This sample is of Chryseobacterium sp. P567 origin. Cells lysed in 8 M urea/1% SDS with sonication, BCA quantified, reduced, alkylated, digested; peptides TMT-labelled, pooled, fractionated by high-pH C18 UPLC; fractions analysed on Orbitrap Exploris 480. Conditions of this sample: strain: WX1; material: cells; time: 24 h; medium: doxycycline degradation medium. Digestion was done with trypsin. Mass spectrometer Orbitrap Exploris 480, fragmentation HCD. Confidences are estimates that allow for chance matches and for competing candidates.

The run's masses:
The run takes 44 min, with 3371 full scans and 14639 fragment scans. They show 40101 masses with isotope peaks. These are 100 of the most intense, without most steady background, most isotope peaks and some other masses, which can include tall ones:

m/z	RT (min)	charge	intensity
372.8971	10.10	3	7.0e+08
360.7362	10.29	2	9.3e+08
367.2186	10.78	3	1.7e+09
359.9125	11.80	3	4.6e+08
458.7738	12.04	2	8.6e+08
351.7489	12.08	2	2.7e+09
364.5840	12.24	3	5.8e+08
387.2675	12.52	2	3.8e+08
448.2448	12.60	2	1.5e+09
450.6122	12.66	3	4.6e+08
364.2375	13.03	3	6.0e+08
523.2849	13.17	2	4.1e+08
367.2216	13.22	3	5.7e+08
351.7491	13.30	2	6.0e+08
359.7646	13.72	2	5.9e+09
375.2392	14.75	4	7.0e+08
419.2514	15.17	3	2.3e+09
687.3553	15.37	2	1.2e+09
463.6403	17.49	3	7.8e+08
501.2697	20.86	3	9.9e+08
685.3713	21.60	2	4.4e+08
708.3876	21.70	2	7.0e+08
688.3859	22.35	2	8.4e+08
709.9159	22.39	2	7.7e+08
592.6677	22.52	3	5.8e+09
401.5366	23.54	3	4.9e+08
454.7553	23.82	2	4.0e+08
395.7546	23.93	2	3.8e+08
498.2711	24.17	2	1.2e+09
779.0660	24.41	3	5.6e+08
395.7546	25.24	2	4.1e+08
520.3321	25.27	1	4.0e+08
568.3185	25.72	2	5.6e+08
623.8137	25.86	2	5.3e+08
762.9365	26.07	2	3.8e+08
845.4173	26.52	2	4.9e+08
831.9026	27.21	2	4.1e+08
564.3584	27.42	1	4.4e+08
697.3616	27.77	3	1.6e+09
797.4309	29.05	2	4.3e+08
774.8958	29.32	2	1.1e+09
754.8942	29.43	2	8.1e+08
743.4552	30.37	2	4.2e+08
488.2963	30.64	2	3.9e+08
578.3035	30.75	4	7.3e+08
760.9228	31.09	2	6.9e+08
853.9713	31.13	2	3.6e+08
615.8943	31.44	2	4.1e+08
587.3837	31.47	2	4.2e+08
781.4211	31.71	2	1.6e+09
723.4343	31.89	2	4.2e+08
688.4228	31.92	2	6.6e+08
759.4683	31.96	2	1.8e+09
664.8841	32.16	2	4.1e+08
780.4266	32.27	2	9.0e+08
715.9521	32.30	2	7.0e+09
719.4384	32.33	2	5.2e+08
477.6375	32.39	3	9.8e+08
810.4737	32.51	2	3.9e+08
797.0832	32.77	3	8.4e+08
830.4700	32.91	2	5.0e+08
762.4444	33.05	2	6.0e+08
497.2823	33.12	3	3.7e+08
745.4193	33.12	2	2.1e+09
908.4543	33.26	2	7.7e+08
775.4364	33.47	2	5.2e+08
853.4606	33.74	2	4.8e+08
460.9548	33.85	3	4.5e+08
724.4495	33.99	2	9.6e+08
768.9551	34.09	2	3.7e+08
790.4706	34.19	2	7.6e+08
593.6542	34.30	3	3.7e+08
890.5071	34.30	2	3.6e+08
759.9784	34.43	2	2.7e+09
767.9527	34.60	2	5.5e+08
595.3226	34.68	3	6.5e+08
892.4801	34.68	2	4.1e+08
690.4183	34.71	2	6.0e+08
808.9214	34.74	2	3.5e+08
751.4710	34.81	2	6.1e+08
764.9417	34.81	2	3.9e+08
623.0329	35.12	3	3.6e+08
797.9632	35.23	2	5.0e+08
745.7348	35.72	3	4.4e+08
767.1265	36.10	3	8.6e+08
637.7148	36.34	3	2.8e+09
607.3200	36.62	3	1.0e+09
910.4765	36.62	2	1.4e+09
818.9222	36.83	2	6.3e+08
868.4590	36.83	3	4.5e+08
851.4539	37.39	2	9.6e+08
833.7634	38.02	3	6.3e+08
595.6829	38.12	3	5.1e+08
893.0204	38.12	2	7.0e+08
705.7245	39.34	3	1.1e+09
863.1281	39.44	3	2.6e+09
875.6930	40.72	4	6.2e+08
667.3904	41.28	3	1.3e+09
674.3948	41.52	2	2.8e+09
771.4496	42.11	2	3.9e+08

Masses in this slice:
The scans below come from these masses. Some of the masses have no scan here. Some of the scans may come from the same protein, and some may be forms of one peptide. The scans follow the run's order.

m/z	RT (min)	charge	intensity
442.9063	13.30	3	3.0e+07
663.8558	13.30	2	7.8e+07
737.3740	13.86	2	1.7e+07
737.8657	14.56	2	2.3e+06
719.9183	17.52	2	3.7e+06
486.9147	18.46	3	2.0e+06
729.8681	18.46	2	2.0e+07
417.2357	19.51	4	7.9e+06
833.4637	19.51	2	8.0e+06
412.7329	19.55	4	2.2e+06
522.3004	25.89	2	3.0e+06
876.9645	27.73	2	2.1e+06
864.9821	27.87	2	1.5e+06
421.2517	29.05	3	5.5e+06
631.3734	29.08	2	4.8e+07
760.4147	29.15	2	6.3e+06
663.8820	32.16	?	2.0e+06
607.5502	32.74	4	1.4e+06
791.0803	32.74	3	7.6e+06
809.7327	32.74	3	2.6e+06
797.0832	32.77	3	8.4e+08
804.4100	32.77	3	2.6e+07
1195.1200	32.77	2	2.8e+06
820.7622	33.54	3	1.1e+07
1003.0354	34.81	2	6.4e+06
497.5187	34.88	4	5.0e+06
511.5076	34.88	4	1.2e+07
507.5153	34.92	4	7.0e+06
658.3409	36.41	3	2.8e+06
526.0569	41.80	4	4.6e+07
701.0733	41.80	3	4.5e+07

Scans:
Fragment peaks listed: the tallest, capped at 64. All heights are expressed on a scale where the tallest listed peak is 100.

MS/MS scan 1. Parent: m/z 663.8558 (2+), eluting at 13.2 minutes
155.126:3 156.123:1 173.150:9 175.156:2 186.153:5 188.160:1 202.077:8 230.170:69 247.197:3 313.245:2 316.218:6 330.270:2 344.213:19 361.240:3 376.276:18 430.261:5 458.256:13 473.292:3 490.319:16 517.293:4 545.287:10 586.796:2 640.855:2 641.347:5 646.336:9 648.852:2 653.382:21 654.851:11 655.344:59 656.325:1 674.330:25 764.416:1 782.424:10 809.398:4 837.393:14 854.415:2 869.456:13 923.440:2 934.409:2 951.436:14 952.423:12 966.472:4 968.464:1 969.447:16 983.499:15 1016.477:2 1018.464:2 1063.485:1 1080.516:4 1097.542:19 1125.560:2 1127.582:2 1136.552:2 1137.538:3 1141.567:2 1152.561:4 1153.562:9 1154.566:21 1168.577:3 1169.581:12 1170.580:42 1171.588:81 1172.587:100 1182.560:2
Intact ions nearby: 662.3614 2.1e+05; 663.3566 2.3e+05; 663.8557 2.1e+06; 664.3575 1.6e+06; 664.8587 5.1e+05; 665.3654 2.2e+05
Best candidate: [TMT6plex]-NNSEYNK[TMT6plex]
Estimated probability: 99%
From: YtxH domain-containing protein (EU348_21415, A0A411DTF5, Chryseobacterium indologenes)
Peak identities:
mz,ion
230.170,tag ion
316.218,a1
344.213,b1
376.276,y1
430.261,a2
458.256,b2
473.292,y2-17
490.319,y2
517.293,a3
545.287,b3
646.336,a4
653.382,y3
654.851,precursor-18^2+
655.344,precursor-17^2+
656.325,b4-18
674.330,b4
764.416,y4-18
782.424,y4
809.398,a5
837.393,b5
869.456,y5
923.440,a6
934.409,b6-17
951.436,b6
966.472,y6-17
983.499,y6

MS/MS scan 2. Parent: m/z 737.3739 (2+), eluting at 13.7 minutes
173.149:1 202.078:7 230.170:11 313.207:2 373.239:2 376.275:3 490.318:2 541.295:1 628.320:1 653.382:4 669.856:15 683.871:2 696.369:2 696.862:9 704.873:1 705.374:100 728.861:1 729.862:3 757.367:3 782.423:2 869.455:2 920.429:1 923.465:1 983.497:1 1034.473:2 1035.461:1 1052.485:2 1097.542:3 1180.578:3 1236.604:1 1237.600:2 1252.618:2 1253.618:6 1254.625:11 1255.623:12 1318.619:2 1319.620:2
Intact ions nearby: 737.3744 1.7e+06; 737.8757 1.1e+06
Compared with scan 1, this peptide measures about 147.04 Da heavier. Recurring here: scan 1's y1, y2, y3, y4, y5 and y6.
Best candidate: [TMT6plex]-M[Oxidation]NNSEYNK[TMT6plex]
Estimated probability: 90%
From: YtxH domain-containing protein (EU348_21415, A0A411DTF5, Chryseobacterium indologenes)
Peak identities:
mz,ion
230.170,tag ion
376.275,y1
490.318,y2
541.295,b3-64
628.320,b4-64
653.382,y3
705.374,precursor-64^2+
728.861,precursor-17^2+
757.367,b5-64
782.423,y4
869.455,y5
920.429,b6-64
983.497,y6
1034.473,b7-64
1097.542,y7

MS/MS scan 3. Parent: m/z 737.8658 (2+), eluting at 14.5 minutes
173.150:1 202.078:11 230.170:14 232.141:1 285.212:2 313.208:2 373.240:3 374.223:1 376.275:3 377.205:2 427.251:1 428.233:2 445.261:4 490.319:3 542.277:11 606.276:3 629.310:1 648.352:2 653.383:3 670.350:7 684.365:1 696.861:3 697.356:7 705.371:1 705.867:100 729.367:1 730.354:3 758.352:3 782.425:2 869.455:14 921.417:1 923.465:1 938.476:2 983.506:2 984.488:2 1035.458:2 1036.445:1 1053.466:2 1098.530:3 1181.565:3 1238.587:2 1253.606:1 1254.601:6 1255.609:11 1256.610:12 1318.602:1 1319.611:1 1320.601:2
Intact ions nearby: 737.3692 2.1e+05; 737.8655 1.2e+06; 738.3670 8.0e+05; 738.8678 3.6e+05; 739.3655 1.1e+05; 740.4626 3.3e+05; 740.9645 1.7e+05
Compared with scan 2, this peptide measures about 0.98 Da heavier. Recurring here: scan 2's y1, y2, y3, y4 and y5. Shifted by that mass: scan 2's y6 to 984.488, y7 to 1098.530.
Best candidate: [TMT6plex]-M[Oxidation]NN[Deamidated]SEYNK[TMT6plex]
Estimated probability: 75%
Also possible: [TMT6plex]-M[Oxidation]N[Deamidated]NSEYNK[TMT6plex] 10%
From: YtxH domain-containing protein (EU348_21415, A0A411DTF5, Chryseobacterium indologenes)
Peak identities under the best match:
mz,ion
230.170,tag ion
376.275,y1
377.205,b1
427.251,b2-64
490.319,y2
542.277,b3-64
606.276,b3
629.310,b4-64
653.383,y3
705.867,precursor-64^2+
758.352,b5-64
782.425,y4
869.455,y5
921.417,b6-64
984.488,y6
1035.458,b7-64
1098.530,y7

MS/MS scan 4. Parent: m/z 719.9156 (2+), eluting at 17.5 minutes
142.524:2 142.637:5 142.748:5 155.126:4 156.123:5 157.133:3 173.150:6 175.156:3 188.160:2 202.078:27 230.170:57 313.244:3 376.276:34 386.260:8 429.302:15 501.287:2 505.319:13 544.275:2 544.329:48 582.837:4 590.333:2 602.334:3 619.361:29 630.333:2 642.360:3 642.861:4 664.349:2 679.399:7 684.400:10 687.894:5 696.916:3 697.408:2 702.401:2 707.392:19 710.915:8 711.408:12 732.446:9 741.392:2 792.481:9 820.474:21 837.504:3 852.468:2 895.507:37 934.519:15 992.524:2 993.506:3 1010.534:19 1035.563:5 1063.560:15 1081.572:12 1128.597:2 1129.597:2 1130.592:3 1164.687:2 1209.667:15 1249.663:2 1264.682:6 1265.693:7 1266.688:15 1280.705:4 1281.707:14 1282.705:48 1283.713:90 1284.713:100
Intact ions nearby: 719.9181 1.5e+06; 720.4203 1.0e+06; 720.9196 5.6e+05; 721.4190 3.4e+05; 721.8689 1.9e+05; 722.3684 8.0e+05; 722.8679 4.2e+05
Best candidate: AK[TMT6plex]DYINEK[TMT6plex]
Estimated probability: 99%
From: YtxH domain-containing protein (EU348_21415, A0A411DTF5, Chryseobacterium indologenes)
Peak identities:
mz,ion
230.170,tag ion
376.276,y1
429.302,b2
505.319,y2
544.329,b3
602.334,y3-17
619.361,y3
679.399,a4
684.400,y7^2+
707.392,b4
710.915,precursor-18^2+
711.408,precursor-17^2+
732.446,y4
792.481,a5
820.474,b5
895.507,y5
934.519,b6
992.524,y6-18
993.506,y6-17
1010.534,y6
1035.563,a7
1063.560,b7

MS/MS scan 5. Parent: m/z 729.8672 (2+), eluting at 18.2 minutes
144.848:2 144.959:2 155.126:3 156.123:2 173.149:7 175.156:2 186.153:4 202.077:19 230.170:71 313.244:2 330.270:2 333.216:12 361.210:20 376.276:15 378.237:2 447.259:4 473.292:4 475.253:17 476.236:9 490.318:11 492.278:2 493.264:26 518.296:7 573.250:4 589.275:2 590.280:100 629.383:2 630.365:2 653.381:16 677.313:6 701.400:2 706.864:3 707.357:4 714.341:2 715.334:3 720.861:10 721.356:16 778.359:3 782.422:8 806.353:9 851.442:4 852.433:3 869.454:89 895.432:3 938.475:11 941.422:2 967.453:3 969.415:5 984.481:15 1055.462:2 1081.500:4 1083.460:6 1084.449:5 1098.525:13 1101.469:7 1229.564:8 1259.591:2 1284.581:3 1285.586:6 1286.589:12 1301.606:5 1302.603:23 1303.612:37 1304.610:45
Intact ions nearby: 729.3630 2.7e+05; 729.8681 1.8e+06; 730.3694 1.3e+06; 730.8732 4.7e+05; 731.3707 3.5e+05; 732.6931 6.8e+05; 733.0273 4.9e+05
Relative to scan 2, the neutral mass is about 15.01 Da lighter. The peaks in common include scan 2's y1, y2, y3, y4 and y5.
Best candidate: [TMT6plex]-MNN[Deamidated]SEYNK[TMT6plex]
Estimated probability: 99%
From: YtxH domain-containing protein (EU348_21415, A0A411DTF5, Chryseobacterium indologenes)
Peak identities:
mz,ion
230.170,tag ion
333.216,a1
361.210,b1
376.276,y1
447.259,a2
473.292,y2-17
475.253,b2
490.318,y2
573.250,b3-17
590.280,b3
653.381,y3
677.313,b4
720.861,precursor-18^2+
721.356,precursor-17^2+
778.359,a5
782.422,y4
806.353,b5
851.442,y5-18
852.433,y5-17
869.454,y5
941.422,a6
967.453,y6-17
969.415,b6
984.481,y6
1055.462,a7
1081.500,y7-17
1083.460,b7
1098.525,y7

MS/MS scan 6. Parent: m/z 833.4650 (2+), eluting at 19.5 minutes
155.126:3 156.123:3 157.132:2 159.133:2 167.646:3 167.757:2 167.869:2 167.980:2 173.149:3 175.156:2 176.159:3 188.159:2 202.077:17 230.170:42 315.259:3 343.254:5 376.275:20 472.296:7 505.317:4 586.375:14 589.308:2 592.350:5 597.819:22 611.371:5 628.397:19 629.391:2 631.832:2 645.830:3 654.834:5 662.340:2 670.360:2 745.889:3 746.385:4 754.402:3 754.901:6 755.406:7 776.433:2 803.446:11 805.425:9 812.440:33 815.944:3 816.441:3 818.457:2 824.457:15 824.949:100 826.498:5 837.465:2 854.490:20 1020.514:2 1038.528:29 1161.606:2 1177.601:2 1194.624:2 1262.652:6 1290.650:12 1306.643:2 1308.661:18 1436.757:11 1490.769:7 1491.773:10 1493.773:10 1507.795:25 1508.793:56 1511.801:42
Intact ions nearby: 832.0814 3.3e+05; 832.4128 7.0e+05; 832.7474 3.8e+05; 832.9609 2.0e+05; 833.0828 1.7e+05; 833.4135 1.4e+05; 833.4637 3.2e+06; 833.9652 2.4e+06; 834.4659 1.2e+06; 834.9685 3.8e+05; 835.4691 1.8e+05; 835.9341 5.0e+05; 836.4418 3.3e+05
Best candidate: [TMT6plex]-LERPEGYSEK[TMT6plex]
Estimated probability: 99%
From: dTDP-glucose 4,6-dehydratase (rfbB, A0A411DR57, Chryseobacterium indologenes)
Peak identities:
mz,ion
230.170,tag ion
315.259,a1
343.254,b1
376.275,y1
472.296,b2
505.317,y2
589.308,y8-17^2+
592.350,y3
597.819,y8^2+
611.371,b3-17
628.397,b3
645.830,b9^2+
662.340,y9^2+
755.406,y4
812.440,y5
824.457,precursor-18^2+
824.949,precursor-17^2+
826.498,a5
837.465,b5-17
854.490,b5
1020.514,y7-18
1038.528,y7
1161.606,b8
1177.601,y8-17
1194.624,y8
1262.652,a9
1290.650,b9
1306.643,y9-17

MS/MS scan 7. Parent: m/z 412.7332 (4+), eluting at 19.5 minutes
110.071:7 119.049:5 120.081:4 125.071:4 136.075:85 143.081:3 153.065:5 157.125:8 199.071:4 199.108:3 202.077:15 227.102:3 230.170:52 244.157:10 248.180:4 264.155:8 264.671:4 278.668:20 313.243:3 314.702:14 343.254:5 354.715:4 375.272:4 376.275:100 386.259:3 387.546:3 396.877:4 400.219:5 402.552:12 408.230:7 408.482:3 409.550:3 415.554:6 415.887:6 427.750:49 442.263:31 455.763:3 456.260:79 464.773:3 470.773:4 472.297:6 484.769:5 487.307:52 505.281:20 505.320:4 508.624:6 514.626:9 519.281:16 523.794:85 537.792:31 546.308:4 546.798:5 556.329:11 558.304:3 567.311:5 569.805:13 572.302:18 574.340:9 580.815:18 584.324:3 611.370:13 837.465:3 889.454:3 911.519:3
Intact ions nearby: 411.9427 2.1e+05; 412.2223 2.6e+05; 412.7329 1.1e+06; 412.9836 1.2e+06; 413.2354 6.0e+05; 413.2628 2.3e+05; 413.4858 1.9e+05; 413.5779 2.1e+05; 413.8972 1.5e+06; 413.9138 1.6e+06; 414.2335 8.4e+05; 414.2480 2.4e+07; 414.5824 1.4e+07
Relative to scan 6, the neutral mass is about 18.01 Da lighter. Shared peaks include that scan's b1, b2, y1 and y2. Moved by the same mass: that scan's y3 to 574.340.
Best candidate: [TMT6plex]-LERPEGYS[Dehydrated]EK[TMT6plex]
Estimated probability: 70%
Also possible: [TMT6plex]-LERPEGYSE[Dehydrated]K[TMT6plex] 20%
From: dTDP-glucose 4,6-dehydratase (rfbB, A0A411DR57, Chryseobacterium indologenes)
Peak identities under the best match:
mz,ion
136.075,immonium Y
199.071,S[Dehydrated]E internal
199.108,PE-28 internal
227.102,PE internal
230.170,tag ion
244.157,y2-18^2+
278.668,y3-18^2+
314.702,b3^2+
343.254,b1
354.715,b4-17^2+
376.275,y1
408.230,precursor-18^4+
408.482,precursor-18^4+ 13C
427.750,b5^2+
456.260,b6^2+
472.297,b2
487.307,y2-18
505.320,y2
537.792,b7^2+
556.329,y3-18
572.302,b8^2+
574.340,y3
611.370,b3-17
837.465,b5-17
911.519,b6

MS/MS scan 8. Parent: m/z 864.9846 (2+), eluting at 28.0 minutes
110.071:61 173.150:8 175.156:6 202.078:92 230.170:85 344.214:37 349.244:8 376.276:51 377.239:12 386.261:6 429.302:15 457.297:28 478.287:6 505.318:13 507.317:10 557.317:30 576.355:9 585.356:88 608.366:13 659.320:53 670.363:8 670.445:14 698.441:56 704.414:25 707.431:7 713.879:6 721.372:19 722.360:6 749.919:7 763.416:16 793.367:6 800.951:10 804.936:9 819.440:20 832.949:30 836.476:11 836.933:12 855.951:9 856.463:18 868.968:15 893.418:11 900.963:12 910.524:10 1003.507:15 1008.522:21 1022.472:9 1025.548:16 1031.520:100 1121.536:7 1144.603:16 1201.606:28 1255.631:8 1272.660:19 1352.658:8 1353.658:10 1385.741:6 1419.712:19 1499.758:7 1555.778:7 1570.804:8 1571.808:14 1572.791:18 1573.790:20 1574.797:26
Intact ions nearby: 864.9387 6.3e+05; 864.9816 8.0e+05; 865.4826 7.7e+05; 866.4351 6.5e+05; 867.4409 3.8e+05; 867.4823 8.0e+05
Best candidate: [TMT6plex]-NIQIPDDQAEK[TMT6plex]
Estimated probability: 90%
From: Acyl carrier protein (acpP, A0A0N0IUJ0, Chryseobacterium indologenes)
Peak identities:
mz,ion
230.170,tag ion
344.214,b1
376.276,y1
429.302,a2
457.297,b2
505.318,y2
576.355,y3
585.356,b3
670.445,a4
698.441,b4
704.414,y4
819.440,y5
856.463,precursor-17^2+
910.524,b6
1008.522,b7-17
1025.548,b7
1031.520,y7
1144.603,y8
1255.631,y9-17
1272.660,y9
1385.741,y10

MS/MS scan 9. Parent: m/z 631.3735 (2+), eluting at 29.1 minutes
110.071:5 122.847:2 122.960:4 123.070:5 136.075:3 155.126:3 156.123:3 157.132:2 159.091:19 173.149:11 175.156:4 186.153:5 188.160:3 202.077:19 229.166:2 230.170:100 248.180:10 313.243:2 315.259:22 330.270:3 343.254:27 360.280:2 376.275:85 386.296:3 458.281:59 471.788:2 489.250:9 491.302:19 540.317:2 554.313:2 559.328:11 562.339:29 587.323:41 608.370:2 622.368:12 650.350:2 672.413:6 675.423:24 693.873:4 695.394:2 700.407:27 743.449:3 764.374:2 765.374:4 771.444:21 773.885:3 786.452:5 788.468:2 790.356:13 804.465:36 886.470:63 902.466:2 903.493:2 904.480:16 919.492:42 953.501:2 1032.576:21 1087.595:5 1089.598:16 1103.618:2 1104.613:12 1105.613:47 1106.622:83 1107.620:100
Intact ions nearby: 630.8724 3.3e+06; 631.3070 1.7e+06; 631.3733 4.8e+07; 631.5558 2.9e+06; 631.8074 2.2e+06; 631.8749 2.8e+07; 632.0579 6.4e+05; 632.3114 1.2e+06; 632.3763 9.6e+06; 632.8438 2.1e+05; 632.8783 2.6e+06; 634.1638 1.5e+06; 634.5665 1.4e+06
Best candidate: [TMT6plex]-IDELADK[TMT6plex]
Estimated probability: 95%
From: YtxH domain-containing protein (EU348_21415, A0A411DTF5, Chryseobacterium indologenes)
Peak identities:
mz,ion
230.170,tag ion
315.259,a1
343.254,b1
376.275,y1
458.281,b2
491.302,y2
559.328,a3
562.339,y3
587.323,b3
622.368,precursor-18^2+
672.413,a4
675.423,y4
700.407,b4
743.449,a5
771.444,b5
786.452,y5-18
804.465,y5
886.470,b6
902.466,y6-17
919.492,y6

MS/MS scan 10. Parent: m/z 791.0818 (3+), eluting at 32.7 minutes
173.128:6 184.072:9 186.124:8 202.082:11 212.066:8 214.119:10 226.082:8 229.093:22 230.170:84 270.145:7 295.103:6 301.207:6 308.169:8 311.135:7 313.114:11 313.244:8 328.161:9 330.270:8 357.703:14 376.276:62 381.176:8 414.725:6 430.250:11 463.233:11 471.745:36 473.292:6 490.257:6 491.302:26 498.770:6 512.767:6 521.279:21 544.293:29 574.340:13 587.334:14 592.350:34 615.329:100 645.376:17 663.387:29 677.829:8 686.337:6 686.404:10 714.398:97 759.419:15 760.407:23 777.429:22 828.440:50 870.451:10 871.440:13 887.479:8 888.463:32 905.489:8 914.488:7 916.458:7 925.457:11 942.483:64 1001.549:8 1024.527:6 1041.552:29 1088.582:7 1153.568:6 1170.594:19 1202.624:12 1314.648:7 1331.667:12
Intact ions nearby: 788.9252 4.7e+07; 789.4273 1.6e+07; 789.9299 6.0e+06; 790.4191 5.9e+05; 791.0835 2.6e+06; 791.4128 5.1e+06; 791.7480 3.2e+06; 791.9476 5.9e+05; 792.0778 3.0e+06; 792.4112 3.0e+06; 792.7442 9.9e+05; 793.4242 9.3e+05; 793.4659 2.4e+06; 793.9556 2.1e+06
Best candidate: [TMT6plex]-AENAVNNVENS[Dehydrated]LQNATDK[TMT6plex]
Estimated probability: 75%
From: YtxH domain-containing protein (EU348_21415, A0A411DTF5, Chryseobacterium indologenes), if the peptide is right
Peak identities:
mz,ion
184.072,NS[Dehydrated] internal
186.124,VN-28 internal
214.119,VN internal
229.093,NN internal
230.170,tag ion
295.103,ENS[Dehydrated]-18 internal
301.207,b1
313.114,ENS[Dehydrated] internal
328.161,VNN internal
376.276,y1
430.250,b2
473.292,y2-18
491.302,y2
544.293,b3
574.340,y3-18
587.334,a4
592.350,y3
615.329,b4
645.376,y4-18
663.387,y4
686.404,a5
714.398,b5
759.419,y5-18
760.407,y5-17
777.429,y5
828.440,b6
887.479,y6-18
888.463,y6-17
905.489,y6
914.488,a7
925.457,b7-17
942.483,b7
1001.549,y7-17
1024.527,b8-17
1041.552,b8
1153.568,b9-17
1170.594,b9

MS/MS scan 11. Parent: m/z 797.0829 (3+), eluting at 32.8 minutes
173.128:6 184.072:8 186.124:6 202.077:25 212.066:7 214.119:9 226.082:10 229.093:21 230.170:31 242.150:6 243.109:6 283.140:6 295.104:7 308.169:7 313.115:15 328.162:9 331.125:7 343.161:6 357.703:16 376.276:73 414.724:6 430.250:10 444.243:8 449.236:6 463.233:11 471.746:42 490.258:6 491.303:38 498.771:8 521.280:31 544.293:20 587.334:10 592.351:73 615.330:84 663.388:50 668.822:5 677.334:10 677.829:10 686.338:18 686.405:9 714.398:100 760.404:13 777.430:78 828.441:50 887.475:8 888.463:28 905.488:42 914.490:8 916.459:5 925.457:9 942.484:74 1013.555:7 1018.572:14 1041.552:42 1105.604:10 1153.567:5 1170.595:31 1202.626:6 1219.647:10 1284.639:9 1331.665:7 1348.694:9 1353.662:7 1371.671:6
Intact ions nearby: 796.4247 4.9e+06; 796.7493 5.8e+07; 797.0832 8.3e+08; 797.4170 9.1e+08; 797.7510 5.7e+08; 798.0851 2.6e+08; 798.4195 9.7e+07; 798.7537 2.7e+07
Best candidate: [TMT6plex]-AENAVNNVENSLQNATDK[TMT6plex]
Estimated probability: 99%
From: YtxH domain-containing protein (EU348_21415, A0A411DTF5, Chryseobacterium indologenes)
Peak identities:
mz,ion
186.124,VN-28 internal
214.119,VN internal
229.093,NN internal
230.170,tag ion
242.150,LQ internal
243.109,QN internal
313.115,ENS-18 internal
328.162,VNN internal
331.125,ENS internal
343.161,NVE internal
376.276,y1
430.250,b2
444.243,y6-18^2+
491.303,y2
544.293,b3
587.334,a4
592.351,y3
615.330,b4
663.388,y4
686.405,a5
714.398,b5
760.404,y5-17
777.430,y5
828.441,b6
887.475,y6-18
888.463,y6-17
905.488,y6
914.490,a7
925.457,b7-17
942.484,b7
1013.555,a8
1018.572,y7
1041.552,b8
1105.604,y8
1153.567,b9-17
1170.595,b9
1202.626,y9-17
1219.647,y9
1284.639,b10
1331.665,y10-17
1348.694,y10
1353.662,b11-18
1371.671,b11

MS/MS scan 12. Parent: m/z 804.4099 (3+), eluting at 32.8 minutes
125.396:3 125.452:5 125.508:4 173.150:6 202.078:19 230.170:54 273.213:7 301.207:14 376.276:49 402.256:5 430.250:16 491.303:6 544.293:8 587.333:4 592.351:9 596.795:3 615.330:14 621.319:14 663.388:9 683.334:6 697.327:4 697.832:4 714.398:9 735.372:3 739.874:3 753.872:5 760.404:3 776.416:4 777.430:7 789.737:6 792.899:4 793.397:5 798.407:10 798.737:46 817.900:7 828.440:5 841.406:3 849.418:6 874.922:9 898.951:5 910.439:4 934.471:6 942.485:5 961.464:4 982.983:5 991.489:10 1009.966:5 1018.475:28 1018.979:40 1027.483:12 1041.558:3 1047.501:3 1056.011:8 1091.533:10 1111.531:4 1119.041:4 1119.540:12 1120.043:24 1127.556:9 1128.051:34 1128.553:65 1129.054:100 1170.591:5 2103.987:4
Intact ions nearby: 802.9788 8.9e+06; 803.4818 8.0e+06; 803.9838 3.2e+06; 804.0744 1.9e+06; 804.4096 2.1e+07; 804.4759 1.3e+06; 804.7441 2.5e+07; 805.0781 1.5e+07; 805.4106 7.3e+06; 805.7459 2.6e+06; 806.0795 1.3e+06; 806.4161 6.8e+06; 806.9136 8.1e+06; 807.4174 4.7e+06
Best candidate: unidentified

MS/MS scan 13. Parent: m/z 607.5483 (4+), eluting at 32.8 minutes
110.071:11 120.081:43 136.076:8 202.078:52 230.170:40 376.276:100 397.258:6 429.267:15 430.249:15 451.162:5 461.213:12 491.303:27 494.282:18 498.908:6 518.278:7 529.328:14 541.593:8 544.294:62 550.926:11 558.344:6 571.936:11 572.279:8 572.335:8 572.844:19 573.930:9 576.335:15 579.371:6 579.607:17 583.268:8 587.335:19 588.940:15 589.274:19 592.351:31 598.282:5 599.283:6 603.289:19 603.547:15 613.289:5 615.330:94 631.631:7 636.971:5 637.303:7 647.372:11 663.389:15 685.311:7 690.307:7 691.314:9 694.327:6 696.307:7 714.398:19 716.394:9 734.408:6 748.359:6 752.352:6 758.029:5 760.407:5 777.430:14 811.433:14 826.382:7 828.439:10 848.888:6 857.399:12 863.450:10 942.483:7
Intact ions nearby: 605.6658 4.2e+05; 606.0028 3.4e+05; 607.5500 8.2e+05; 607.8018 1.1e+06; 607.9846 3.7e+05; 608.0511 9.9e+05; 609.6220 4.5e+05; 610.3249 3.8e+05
Relative to scan 11, the neutral mass is about 37.94 Da heavier. Recurring here: that scan's b5, b6, b7, y1, y2, y3, y4 and y5.
Best candidate: [TMT6plex]-AENAVNNVENSLQNATDK[TMT6plex], carrying a calcium ion in place of two protons (+37.947 Da) at an undetermined site
Estimated probability: 90%
From: YtxH domain-containing protein (EU348_21415, A0A411DTF5, Chryseobacterium indologenes)
Peak identities:
mz,ion
230.170,tag ion
376.276,y1
430.249,b2
491.303,y2
544.294,b3
587.335,a4
592.351,y3
603.289,precursor-17^4+
615.330,b4
663.389,y4
685.311,y10-17^2+
714.398,b5
760.407,y5-17
777.430,y5
828.439,b6
848.888,y13-17^2+
857.399,y13^2+
942.483,b7

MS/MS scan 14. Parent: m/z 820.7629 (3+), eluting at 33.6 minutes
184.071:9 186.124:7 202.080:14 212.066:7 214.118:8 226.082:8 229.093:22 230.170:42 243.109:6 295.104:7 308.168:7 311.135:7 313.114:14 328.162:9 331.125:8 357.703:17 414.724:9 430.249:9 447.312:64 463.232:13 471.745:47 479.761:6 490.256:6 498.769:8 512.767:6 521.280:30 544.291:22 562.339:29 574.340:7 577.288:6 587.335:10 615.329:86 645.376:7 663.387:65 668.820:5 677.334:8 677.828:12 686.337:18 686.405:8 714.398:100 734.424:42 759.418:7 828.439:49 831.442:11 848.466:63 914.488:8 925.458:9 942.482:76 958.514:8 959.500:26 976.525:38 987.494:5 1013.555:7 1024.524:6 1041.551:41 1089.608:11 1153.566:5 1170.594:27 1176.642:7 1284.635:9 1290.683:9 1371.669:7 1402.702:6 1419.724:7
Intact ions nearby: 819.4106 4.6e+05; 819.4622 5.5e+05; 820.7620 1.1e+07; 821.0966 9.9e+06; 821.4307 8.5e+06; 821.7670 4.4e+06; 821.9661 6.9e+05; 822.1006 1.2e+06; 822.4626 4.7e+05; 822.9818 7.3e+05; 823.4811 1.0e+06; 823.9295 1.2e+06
Against scan 11, this peptide measures about 71.04 Da heavier. Recurring here: that scan's b4, b5, b6, b7, b8, b9, b10 and b11. Shifted by that mass: that scan's y1 to 447.312 (y2 here), y2 to 562.339 (y3 here), y3 to 663.387 (y4 here), y4 to 734.424 (y5 here), y5 to 848.466 (y6 here).
Best candidate: [TMT6plex]-AENAVNNVENSLQNATDK[TMT6plex]A
Estimated probability: 99%
From: YtxH domain-containing protein (EU348_21415, A0A411DTF5, Chryseobacterium indologenes)
Peak identities:
mz,ion
184.071,NS-18 internal
186.124,VN-28 internal
202.080,NS internal
214.118,VN internal
229.093,NN internal
230.170,tag ion
243.109,QN internal
313.114,ENS-18 internal
328.162,VNN internal
331.125,ENS internal
430.249,b2
447.312,y2
479.761,y7-18^2+
544.291,b3
562.339,y3
574.340,TDK[TMT6plex] internal
587.335,a4
615.329,b4
645.376,y4-18
663.387,y4
686.405,a5
714.398,b5
734.424,y5
828.439,b6
831.442,y6-17
848.466,y6
914.488,a7
925.458,b7-17
942.482,b7
958.514,y7-18
959.500,y7-17
976.525,y7
1013.555,a8
1024.524,b8-17
1041.551,b8
1089.608,y8
1153.566,b9-17
1170.594,b9
1176.642,y9
1284.635,b10
1290.683,y10
1371.669,b11
1402.702,y11-17
1419.724,y11

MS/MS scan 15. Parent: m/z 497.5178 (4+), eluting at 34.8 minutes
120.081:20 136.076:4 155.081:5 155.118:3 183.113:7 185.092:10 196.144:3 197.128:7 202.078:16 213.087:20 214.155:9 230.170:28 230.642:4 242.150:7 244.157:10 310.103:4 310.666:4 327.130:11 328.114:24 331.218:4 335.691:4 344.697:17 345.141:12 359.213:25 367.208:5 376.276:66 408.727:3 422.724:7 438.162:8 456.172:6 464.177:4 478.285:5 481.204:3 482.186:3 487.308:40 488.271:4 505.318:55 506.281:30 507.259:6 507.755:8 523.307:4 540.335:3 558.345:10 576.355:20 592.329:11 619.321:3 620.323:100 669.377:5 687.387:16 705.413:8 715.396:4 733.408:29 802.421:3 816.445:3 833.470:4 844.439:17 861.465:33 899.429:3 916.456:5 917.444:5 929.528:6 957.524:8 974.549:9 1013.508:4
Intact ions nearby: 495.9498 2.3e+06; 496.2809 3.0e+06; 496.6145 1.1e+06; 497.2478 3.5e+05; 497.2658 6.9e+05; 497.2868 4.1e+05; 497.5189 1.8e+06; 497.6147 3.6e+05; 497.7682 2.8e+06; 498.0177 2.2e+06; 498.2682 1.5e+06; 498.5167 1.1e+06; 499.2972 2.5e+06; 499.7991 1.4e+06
Best candidate: not identified

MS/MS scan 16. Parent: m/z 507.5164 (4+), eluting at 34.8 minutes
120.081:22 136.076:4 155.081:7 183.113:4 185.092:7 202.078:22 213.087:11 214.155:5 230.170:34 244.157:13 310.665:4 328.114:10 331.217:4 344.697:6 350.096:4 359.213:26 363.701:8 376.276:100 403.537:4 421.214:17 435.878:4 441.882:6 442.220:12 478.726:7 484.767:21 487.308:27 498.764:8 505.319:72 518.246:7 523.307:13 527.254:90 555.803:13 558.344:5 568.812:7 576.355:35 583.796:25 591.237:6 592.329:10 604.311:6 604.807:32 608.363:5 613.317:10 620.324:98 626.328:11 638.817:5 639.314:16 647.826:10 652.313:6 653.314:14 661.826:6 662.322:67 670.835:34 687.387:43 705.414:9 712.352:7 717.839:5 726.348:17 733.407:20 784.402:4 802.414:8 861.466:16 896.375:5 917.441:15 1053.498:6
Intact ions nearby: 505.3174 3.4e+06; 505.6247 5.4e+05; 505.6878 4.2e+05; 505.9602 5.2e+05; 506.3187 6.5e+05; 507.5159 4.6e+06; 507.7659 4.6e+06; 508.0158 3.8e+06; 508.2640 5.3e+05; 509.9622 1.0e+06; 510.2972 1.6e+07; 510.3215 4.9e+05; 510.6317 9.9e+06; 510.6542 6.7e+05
Compared with scan 8, this peptide measures about 298.08 Da heavier. The peaks in common include that scan's y1, y2 and y3.
Best candidate: [TMT6plex]-EFNIQIPDDQAEK[TMT6plex] + a sodium ion in place of a proton (+21.982 Da) (site open)
Estimated probability: 90%
From: Acyl carrier protein (acpP, A0A0N0IUJ0, Chryseobacterium indologenes)
Peak identities:
mz,ion
120.081,immonium F
185.092,PD-28 internal
213.087,PD internal
230.170,tag ion
244.157,y2-18^2+
331.217,a1
350.096,PDD[Cation:Na] internal
359.213,b1
376.276,y1
421.214,y5^2+
478.726,y6^2+
487.308,y2-18
505.319,y2
518.246,y7-18^2+
527.254,y7^2+
558.344,y3-18
576.355,y3
583.796,y8^2+
592.329,a3
620.324,b3
638.817,y9-18^2+
639.314,y9-17^2+
647.826,y9^2+
687.387,y4-17
705.414,a4
733.407,b4
861.466,b5
1053.498,y7

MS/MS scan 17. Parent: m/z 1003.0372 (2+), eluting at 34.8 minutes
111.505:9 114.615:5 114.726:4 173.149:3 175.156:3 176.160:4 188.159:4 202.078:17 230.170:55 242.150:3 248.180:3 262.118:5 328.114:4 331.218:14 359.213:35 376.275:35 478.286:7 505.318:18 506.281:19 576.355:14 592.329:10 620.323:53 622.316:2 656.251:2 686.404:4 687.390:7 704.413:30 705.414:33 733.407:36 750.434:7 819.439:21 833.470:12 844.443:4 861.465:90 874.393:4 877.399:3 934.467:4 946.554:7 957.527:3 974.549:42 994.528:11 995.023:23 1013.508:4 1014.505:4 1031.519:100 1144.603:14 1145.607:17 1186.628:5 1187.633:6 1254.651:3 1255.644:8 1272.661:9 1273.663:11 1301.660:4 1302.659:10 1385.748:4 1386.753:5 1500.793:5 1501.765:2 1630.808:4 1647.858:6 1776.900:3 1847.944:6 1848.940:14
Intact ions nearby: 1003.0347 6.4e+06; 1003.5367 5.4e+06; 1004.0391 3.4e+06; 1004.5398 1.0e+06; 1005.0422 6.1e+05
Relative to scan 16, this peptide measures about 21.98 Da lighter. The peaks in common include scan 16's b1, b3, b4, b5, y1, y2 and y3. Shifted by that mass: scan 16's y7 to 1031.519.
Best candidate: [TMT6plex]-EFNIQIPDDQAEK[TMT6plex]
Estimated probability: 99%
From: Acyl carrier protein (acpP, A0A0N0IUJ0, Chryseobacterium indologenes)
Peak identities:
mz,ion
230.170,tag ion
242.150,IQ internal
262.118,FN internal
328.114,PDD internal
331.218,a1
359.213,b1
376.275,y1
478.286,a2
505.318,y2
506.281,b2
576.355,y3
592.329,a3
620.323,b3
656.251,PDDQAE internal
686.404,y4-18
687.390,y4-17
704.413,y4
705.414,a4
733.407,b4
819.439,y5
833.470,a5
844.443,b5-17
861.465,b5
934.467,y6
946.554,a6
957.527,b6-17
974.549,b6
994.528,precursor-17^2+
995.023,precursor-17^2+ 13C
1013.508,y7-18
1014.505,y7-18 13C
1031.519,y7
1144.603,y8
1145.607,y8 13C
1186.628,b8
1187.633,b8 13C
1254.651,y9-18
1255.644,y9-17
1272.661,y9
1273.663,a9
1301.660,b9
1385.748,y10
1386.753,y10 13C

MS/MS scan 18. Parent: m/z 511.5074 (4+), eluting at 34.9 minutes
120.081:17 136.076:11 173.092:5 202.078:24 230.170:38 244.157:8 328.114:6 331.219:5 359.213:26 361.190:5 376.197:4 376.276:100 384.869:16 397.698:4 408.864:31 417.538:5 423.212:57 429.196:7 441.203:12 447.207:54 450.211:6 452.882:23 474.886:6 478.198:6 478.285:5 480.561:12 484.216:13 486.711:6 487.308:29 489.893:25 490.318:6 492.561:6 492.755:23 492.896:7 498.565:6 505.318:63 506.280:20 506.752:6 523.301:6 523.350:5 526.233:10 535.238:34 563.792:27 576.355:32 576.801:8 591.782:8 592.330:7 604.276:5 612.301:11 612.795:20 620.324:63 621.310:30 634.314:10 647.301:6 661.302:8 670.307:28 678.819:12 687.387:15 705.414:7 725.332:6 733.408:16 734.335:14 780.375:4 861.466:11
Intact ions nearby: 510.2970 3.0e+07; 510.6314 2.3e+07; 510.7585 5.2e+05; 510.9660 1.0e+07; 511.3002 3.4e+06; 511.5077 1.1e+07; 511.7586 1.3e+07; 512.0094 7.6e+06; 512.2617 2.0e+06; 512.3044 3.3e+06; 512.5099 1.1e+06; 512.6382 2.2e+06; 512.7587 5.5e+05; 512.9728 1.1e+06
Against scan 17, the neutral mass is about 37.94 Da heavier. The peaks in common include that scan's b1, b2, b3, b4, b5, y1, y2 and y3.
Best candidate: [TMT6plex]-EFNIQIPDDQAEK[TMT6plex], carrying a calcium ion in place of two protons (+37.947 Da) at an undetermined site
Estimated probability: 90%
From: Acyl carrier protein (acpP, A0A0N0IUJ0, Chryseobacterium indologenes)
Peak identities:
mz,ion
120.081,immonium F
230.170,tag ion
244.157,y2-18^2+
331.219,a1
359.213,b1
376.276,y1
429.196,y5^2+
478.198,y6-17^2+
478.285,a2
486.711,y6^2+
487.308,y2-18
505.318,y2
506.280,b2
526.233,y7-18^2+
535.238,y7^2+
576.355,y3
591.782,y8^2+
592.330,a3
620.324,b3
647.301,y9-17^2+
687.387,y4-17
705.414,a4
733.408,b4
861.466,b5

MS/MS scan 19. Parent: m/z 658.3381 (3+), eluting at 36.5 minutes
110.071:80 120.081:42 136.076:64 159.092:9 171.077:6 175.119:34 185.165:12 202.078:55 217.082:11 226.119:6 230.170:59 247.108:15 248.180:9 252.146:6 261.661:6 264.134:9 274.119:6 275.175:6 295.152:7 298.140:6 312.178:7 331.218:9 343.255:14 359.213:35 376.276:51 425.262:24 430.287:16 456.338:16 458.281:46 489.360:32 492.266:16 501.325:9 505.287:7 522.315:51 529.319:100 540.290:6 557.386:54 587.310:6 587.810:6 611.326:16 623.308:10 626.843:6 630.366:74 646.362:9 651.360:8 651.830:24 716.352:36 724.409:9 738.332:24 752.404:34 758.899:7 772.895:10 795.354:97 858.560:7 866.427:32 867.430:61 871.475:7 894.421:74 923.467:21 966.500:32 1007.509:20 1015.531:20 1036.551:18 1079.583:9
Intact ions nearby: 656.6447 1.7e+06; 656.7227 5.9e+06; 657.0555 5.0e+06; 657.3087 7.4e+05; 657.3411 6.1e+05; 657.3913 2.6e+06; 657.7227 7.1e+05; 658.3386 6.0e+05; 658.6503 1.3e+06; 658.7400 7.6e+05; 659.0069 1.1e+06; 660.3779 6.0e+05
Best candidate: [TMT6plex]-FDMDGVIVDTEPLHR
Estimated probability: 99%
From: ABC transporter ATP-binding protein (AOB46_17750, A0A0N0IUR4, Chryseobacterium indologenes)
Peak identities:
mz,ion
110.071,immonium H
120.081,immonium F
175.119,y1
217.082,DT internal
230.170,tag ion
261.661,y4^2+
295.152,y2-17
312.178,y2
425.262,y3
492.266,b2
505.287,y4-17
522.315,y4
623.308,b3
651.360,y5
738.332,b4
752.404,y6
795.354,b5
866.427,a6
867.430,y7
894.421,b6
966.500,y8
1007.509,b7
1079.583,y9

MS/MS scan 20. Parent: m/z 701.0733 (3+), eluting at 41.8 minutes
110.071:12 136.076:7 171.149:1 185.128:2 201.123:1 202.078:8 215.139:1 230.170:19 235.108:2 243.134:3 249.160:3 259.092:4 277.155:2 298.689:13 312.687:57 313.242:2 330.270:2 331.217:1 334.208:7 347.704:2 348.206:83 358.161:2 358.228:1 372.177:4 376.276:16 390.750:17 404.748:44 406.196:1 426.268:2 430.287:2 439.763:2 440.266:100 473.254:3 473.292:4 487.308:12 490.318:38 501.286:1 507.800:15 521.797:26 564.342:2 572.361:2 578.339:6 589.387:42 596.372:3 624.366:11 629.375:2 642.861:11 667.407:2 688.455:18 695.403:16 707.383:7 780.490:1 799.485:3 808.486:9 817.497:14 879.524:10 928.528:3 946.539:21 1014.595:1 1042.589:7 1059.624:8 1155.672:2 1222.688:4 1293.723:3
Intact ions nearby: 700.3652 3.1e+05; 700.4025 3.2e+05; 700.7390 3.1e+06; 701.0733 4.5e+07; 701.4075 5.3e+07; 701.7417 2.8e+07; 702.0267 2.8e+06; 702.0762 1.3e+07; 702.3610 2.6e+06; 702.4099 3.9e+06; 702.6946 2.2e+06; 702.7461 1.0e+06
Best candidate: [TMT6plex]-TVGHAIAYIEEVVNK[TMT6plex]
Estimated probability: 99%
From: Acyl carrier protein (acpP, A0A0N0IUJ0, Chryseobacterium indologenes)
Peak identities:
mz,ion
110.071,immonium H
136.076,immonium Y
185.128,AI internal
215.139,IE-28 internal
230.170,tag ion
235.108,AY internal
243.134,IE internal
249.160,YI-28 internal
259.092,EE internal
277.155,YI internal
312.687,b4^2+
331.217,b1
348.206,b5^2+
358.161,EEV internal
372.177,IEE internal
376.276,y1
404.748,b6^2+
406.196,YIE internal
430.287,b2
440.266,b7^2+
473.292,y2-17
487.308,b3
490.318,y2
521.797,b8^2+
572.361,y3-17
578.339,b9^2+
589.387,y3
596.372,a4
624.366,b4
642.861,b10^2+
667.407,a5
688.455,y4
695.403,b5
707.383,b11^2+
780.490,a6
799.485,y5-18
808.486,b6
817.497,y5
879.524,b7
928.528,y6-18
946.539,y6
1014.595,a8
1042.589,b8
1059.624,y7
1155.672,b9
1222.688,y8
1293.723,y9

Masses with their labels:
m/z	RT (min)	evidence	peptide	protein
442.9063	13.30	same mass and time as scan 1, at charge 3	[TMT6plex]-NNSEYNK[TMT6plex]	YtxH domain-containing protein (A0A411DTF5)
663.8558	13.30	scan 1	[TMT6plex]-NNSEYNK[TMT6plex]	YtxH domain-containing protein (A0A411DTF5)
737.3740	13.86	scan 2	[TMT6plex]-M[Oxidation]NNSEYNK[TMT6plex]	YtxH domain-containing protein (A0A411DTF5)
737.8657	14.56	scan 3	[TMT6plex]-M[Oxidation]NN[Deamidated]SEYNK[TMT6plex] (site uncertain)	YtxH domain-containing protein (A0A411DTF5)
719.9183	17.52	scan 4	AK[TMT6plex]DYINEK[TMT6plex]	YtxH domain-containing protein (A0A411DTF5)
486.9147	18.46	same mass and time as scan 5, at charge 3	[TMT6plex]-MNN[Deamidated]SEYNK[TMT6plex]	YtxH domain-containing protein (A0A411DTF5)
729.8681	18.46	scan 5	[TMT6plex]-MNN[Deamidated]SEYNK[TMT6plex]	YtxH domain-containing protein (A0A411DTF5)
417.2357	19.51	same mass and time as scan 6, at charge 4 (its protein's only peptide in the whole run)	[TMT6plex]-LERPEGYSEK[TMT6plex]	rfbB (rests on one peptide)
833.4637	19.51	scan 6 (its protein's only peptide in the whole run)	[TMT6plex]-LERPEGYSEK[TMT6plex]	rfbB (rests on one peptide)
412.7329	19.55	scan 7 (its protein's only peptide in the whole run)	[TMT6plex]-LERPEGYS[Dehydrated]EK[TMT6plex] (site uncertain)	rfbB (rests on one peptide)
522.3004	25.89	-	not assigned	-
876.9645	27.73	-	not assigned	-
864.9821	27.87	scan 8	[TMT6plex]-NIQIPDDQAEK[TMT6plex]	acpP
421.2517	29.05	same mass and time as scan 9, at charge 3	[TMT6plex]-IDELADK[TMT6plex]	YtxH domain-containing protein (A0A411DTF5)
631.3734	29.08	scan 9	[TMT6plex]-IDELADK[TMT6plex]	YtxH domain-containing protein (A0A411DTF5)
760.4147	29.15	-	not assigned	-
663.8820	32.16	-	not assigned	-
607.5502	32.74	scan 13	[TMT6plex]-AENAVNNVENSLQNATDK[TMT6plex] plus a calcium ion in place of two protons (+37.947 Da), site not determined	YtxH domain-containing protein (A0A411DTF5)
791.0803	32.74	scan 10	[TMT6plex]-AENAVNNVENS[Dehydrated]LQNATDK[TMT6plex] (uncertain)	YtxH domain-containing protein (A0A411DTF5), if the peptide is right
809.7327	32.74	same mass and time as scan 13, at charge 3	[TMT6plex]-AENAVNNVENSLQNATDK[TMT6plex] plus a calcium ion in place of two protons (+37.947 Da), site not determined	YtxH domain-containing protein (A0A411DTF5)
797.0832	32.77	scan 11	[TMT6plex]-AENAVNNVENSLQNATDK[TMT6plex]	YtxH domain-containing protein (A0A411DTF5)
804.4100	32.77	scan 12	not assigned	-
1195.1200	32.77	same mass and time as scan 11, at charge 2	[TMT6plex]-AENAVNNVENSLQNATDK[TMT6plex]	YtxH domain-containing protein (A0A411DTF5)
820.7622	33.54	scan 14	[TMT6plex]-AENAVNNVENSLQNATDK[TMT6plex]A	YtxH domain-containing protein (A0A411DTF5)
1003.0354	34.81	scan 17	[TMT6plex]-EFNIQIPDDQAEK[TMT6plex]	acpP
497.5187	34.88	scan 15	not assigned	-
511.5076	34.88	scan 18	[TMT6plex]-EFNIQIPDDQAEK[TMT6plex] and a calcium ion in place of two protons (+37.947 Da), position not fixed by the fragments	acpP
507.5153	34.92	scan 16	[TMT6plex]-EFNIQIPDDQAEK[TMT6plex] plus a sodium ion in place of a proton (+21.982 Da), site not determined	acpP
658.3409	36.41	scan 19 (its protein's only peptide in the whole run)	[TMT6plex]-FDMDGVIVDTEPLHR	ABC transporter ATP-binding protein (A0A0N0IUR4) (rests on one peptide)
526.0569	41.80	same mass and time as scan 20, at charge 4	[TMT6plex]-TVGHAIAYIEEVVNK[TMT6plex]	acpP
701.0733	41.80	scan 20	[TMT6plex]-TVGHAIAYIEEVVNK[TMT6plex]	acpP

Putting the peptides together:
- Scans 1, 2, 3, 4, 5, 9, 11, 13 and 14: 6 peptides of YtxH domain-containing protein (EU348_21415, A0A411DTF5, Chryseobacterium indologenes). These scans cover residues 1-27 and 31-45 of its 99 residues. Scan 10 may belong here too.
- Scans 8, 16, 17, 18 and 20: 3 peptides of Acyl carrier protein (acpP, A0A0N0IUJ0, Chryseobacterium indologenes). These scans cover residues 50-62 and 65-79 of its 79 residues.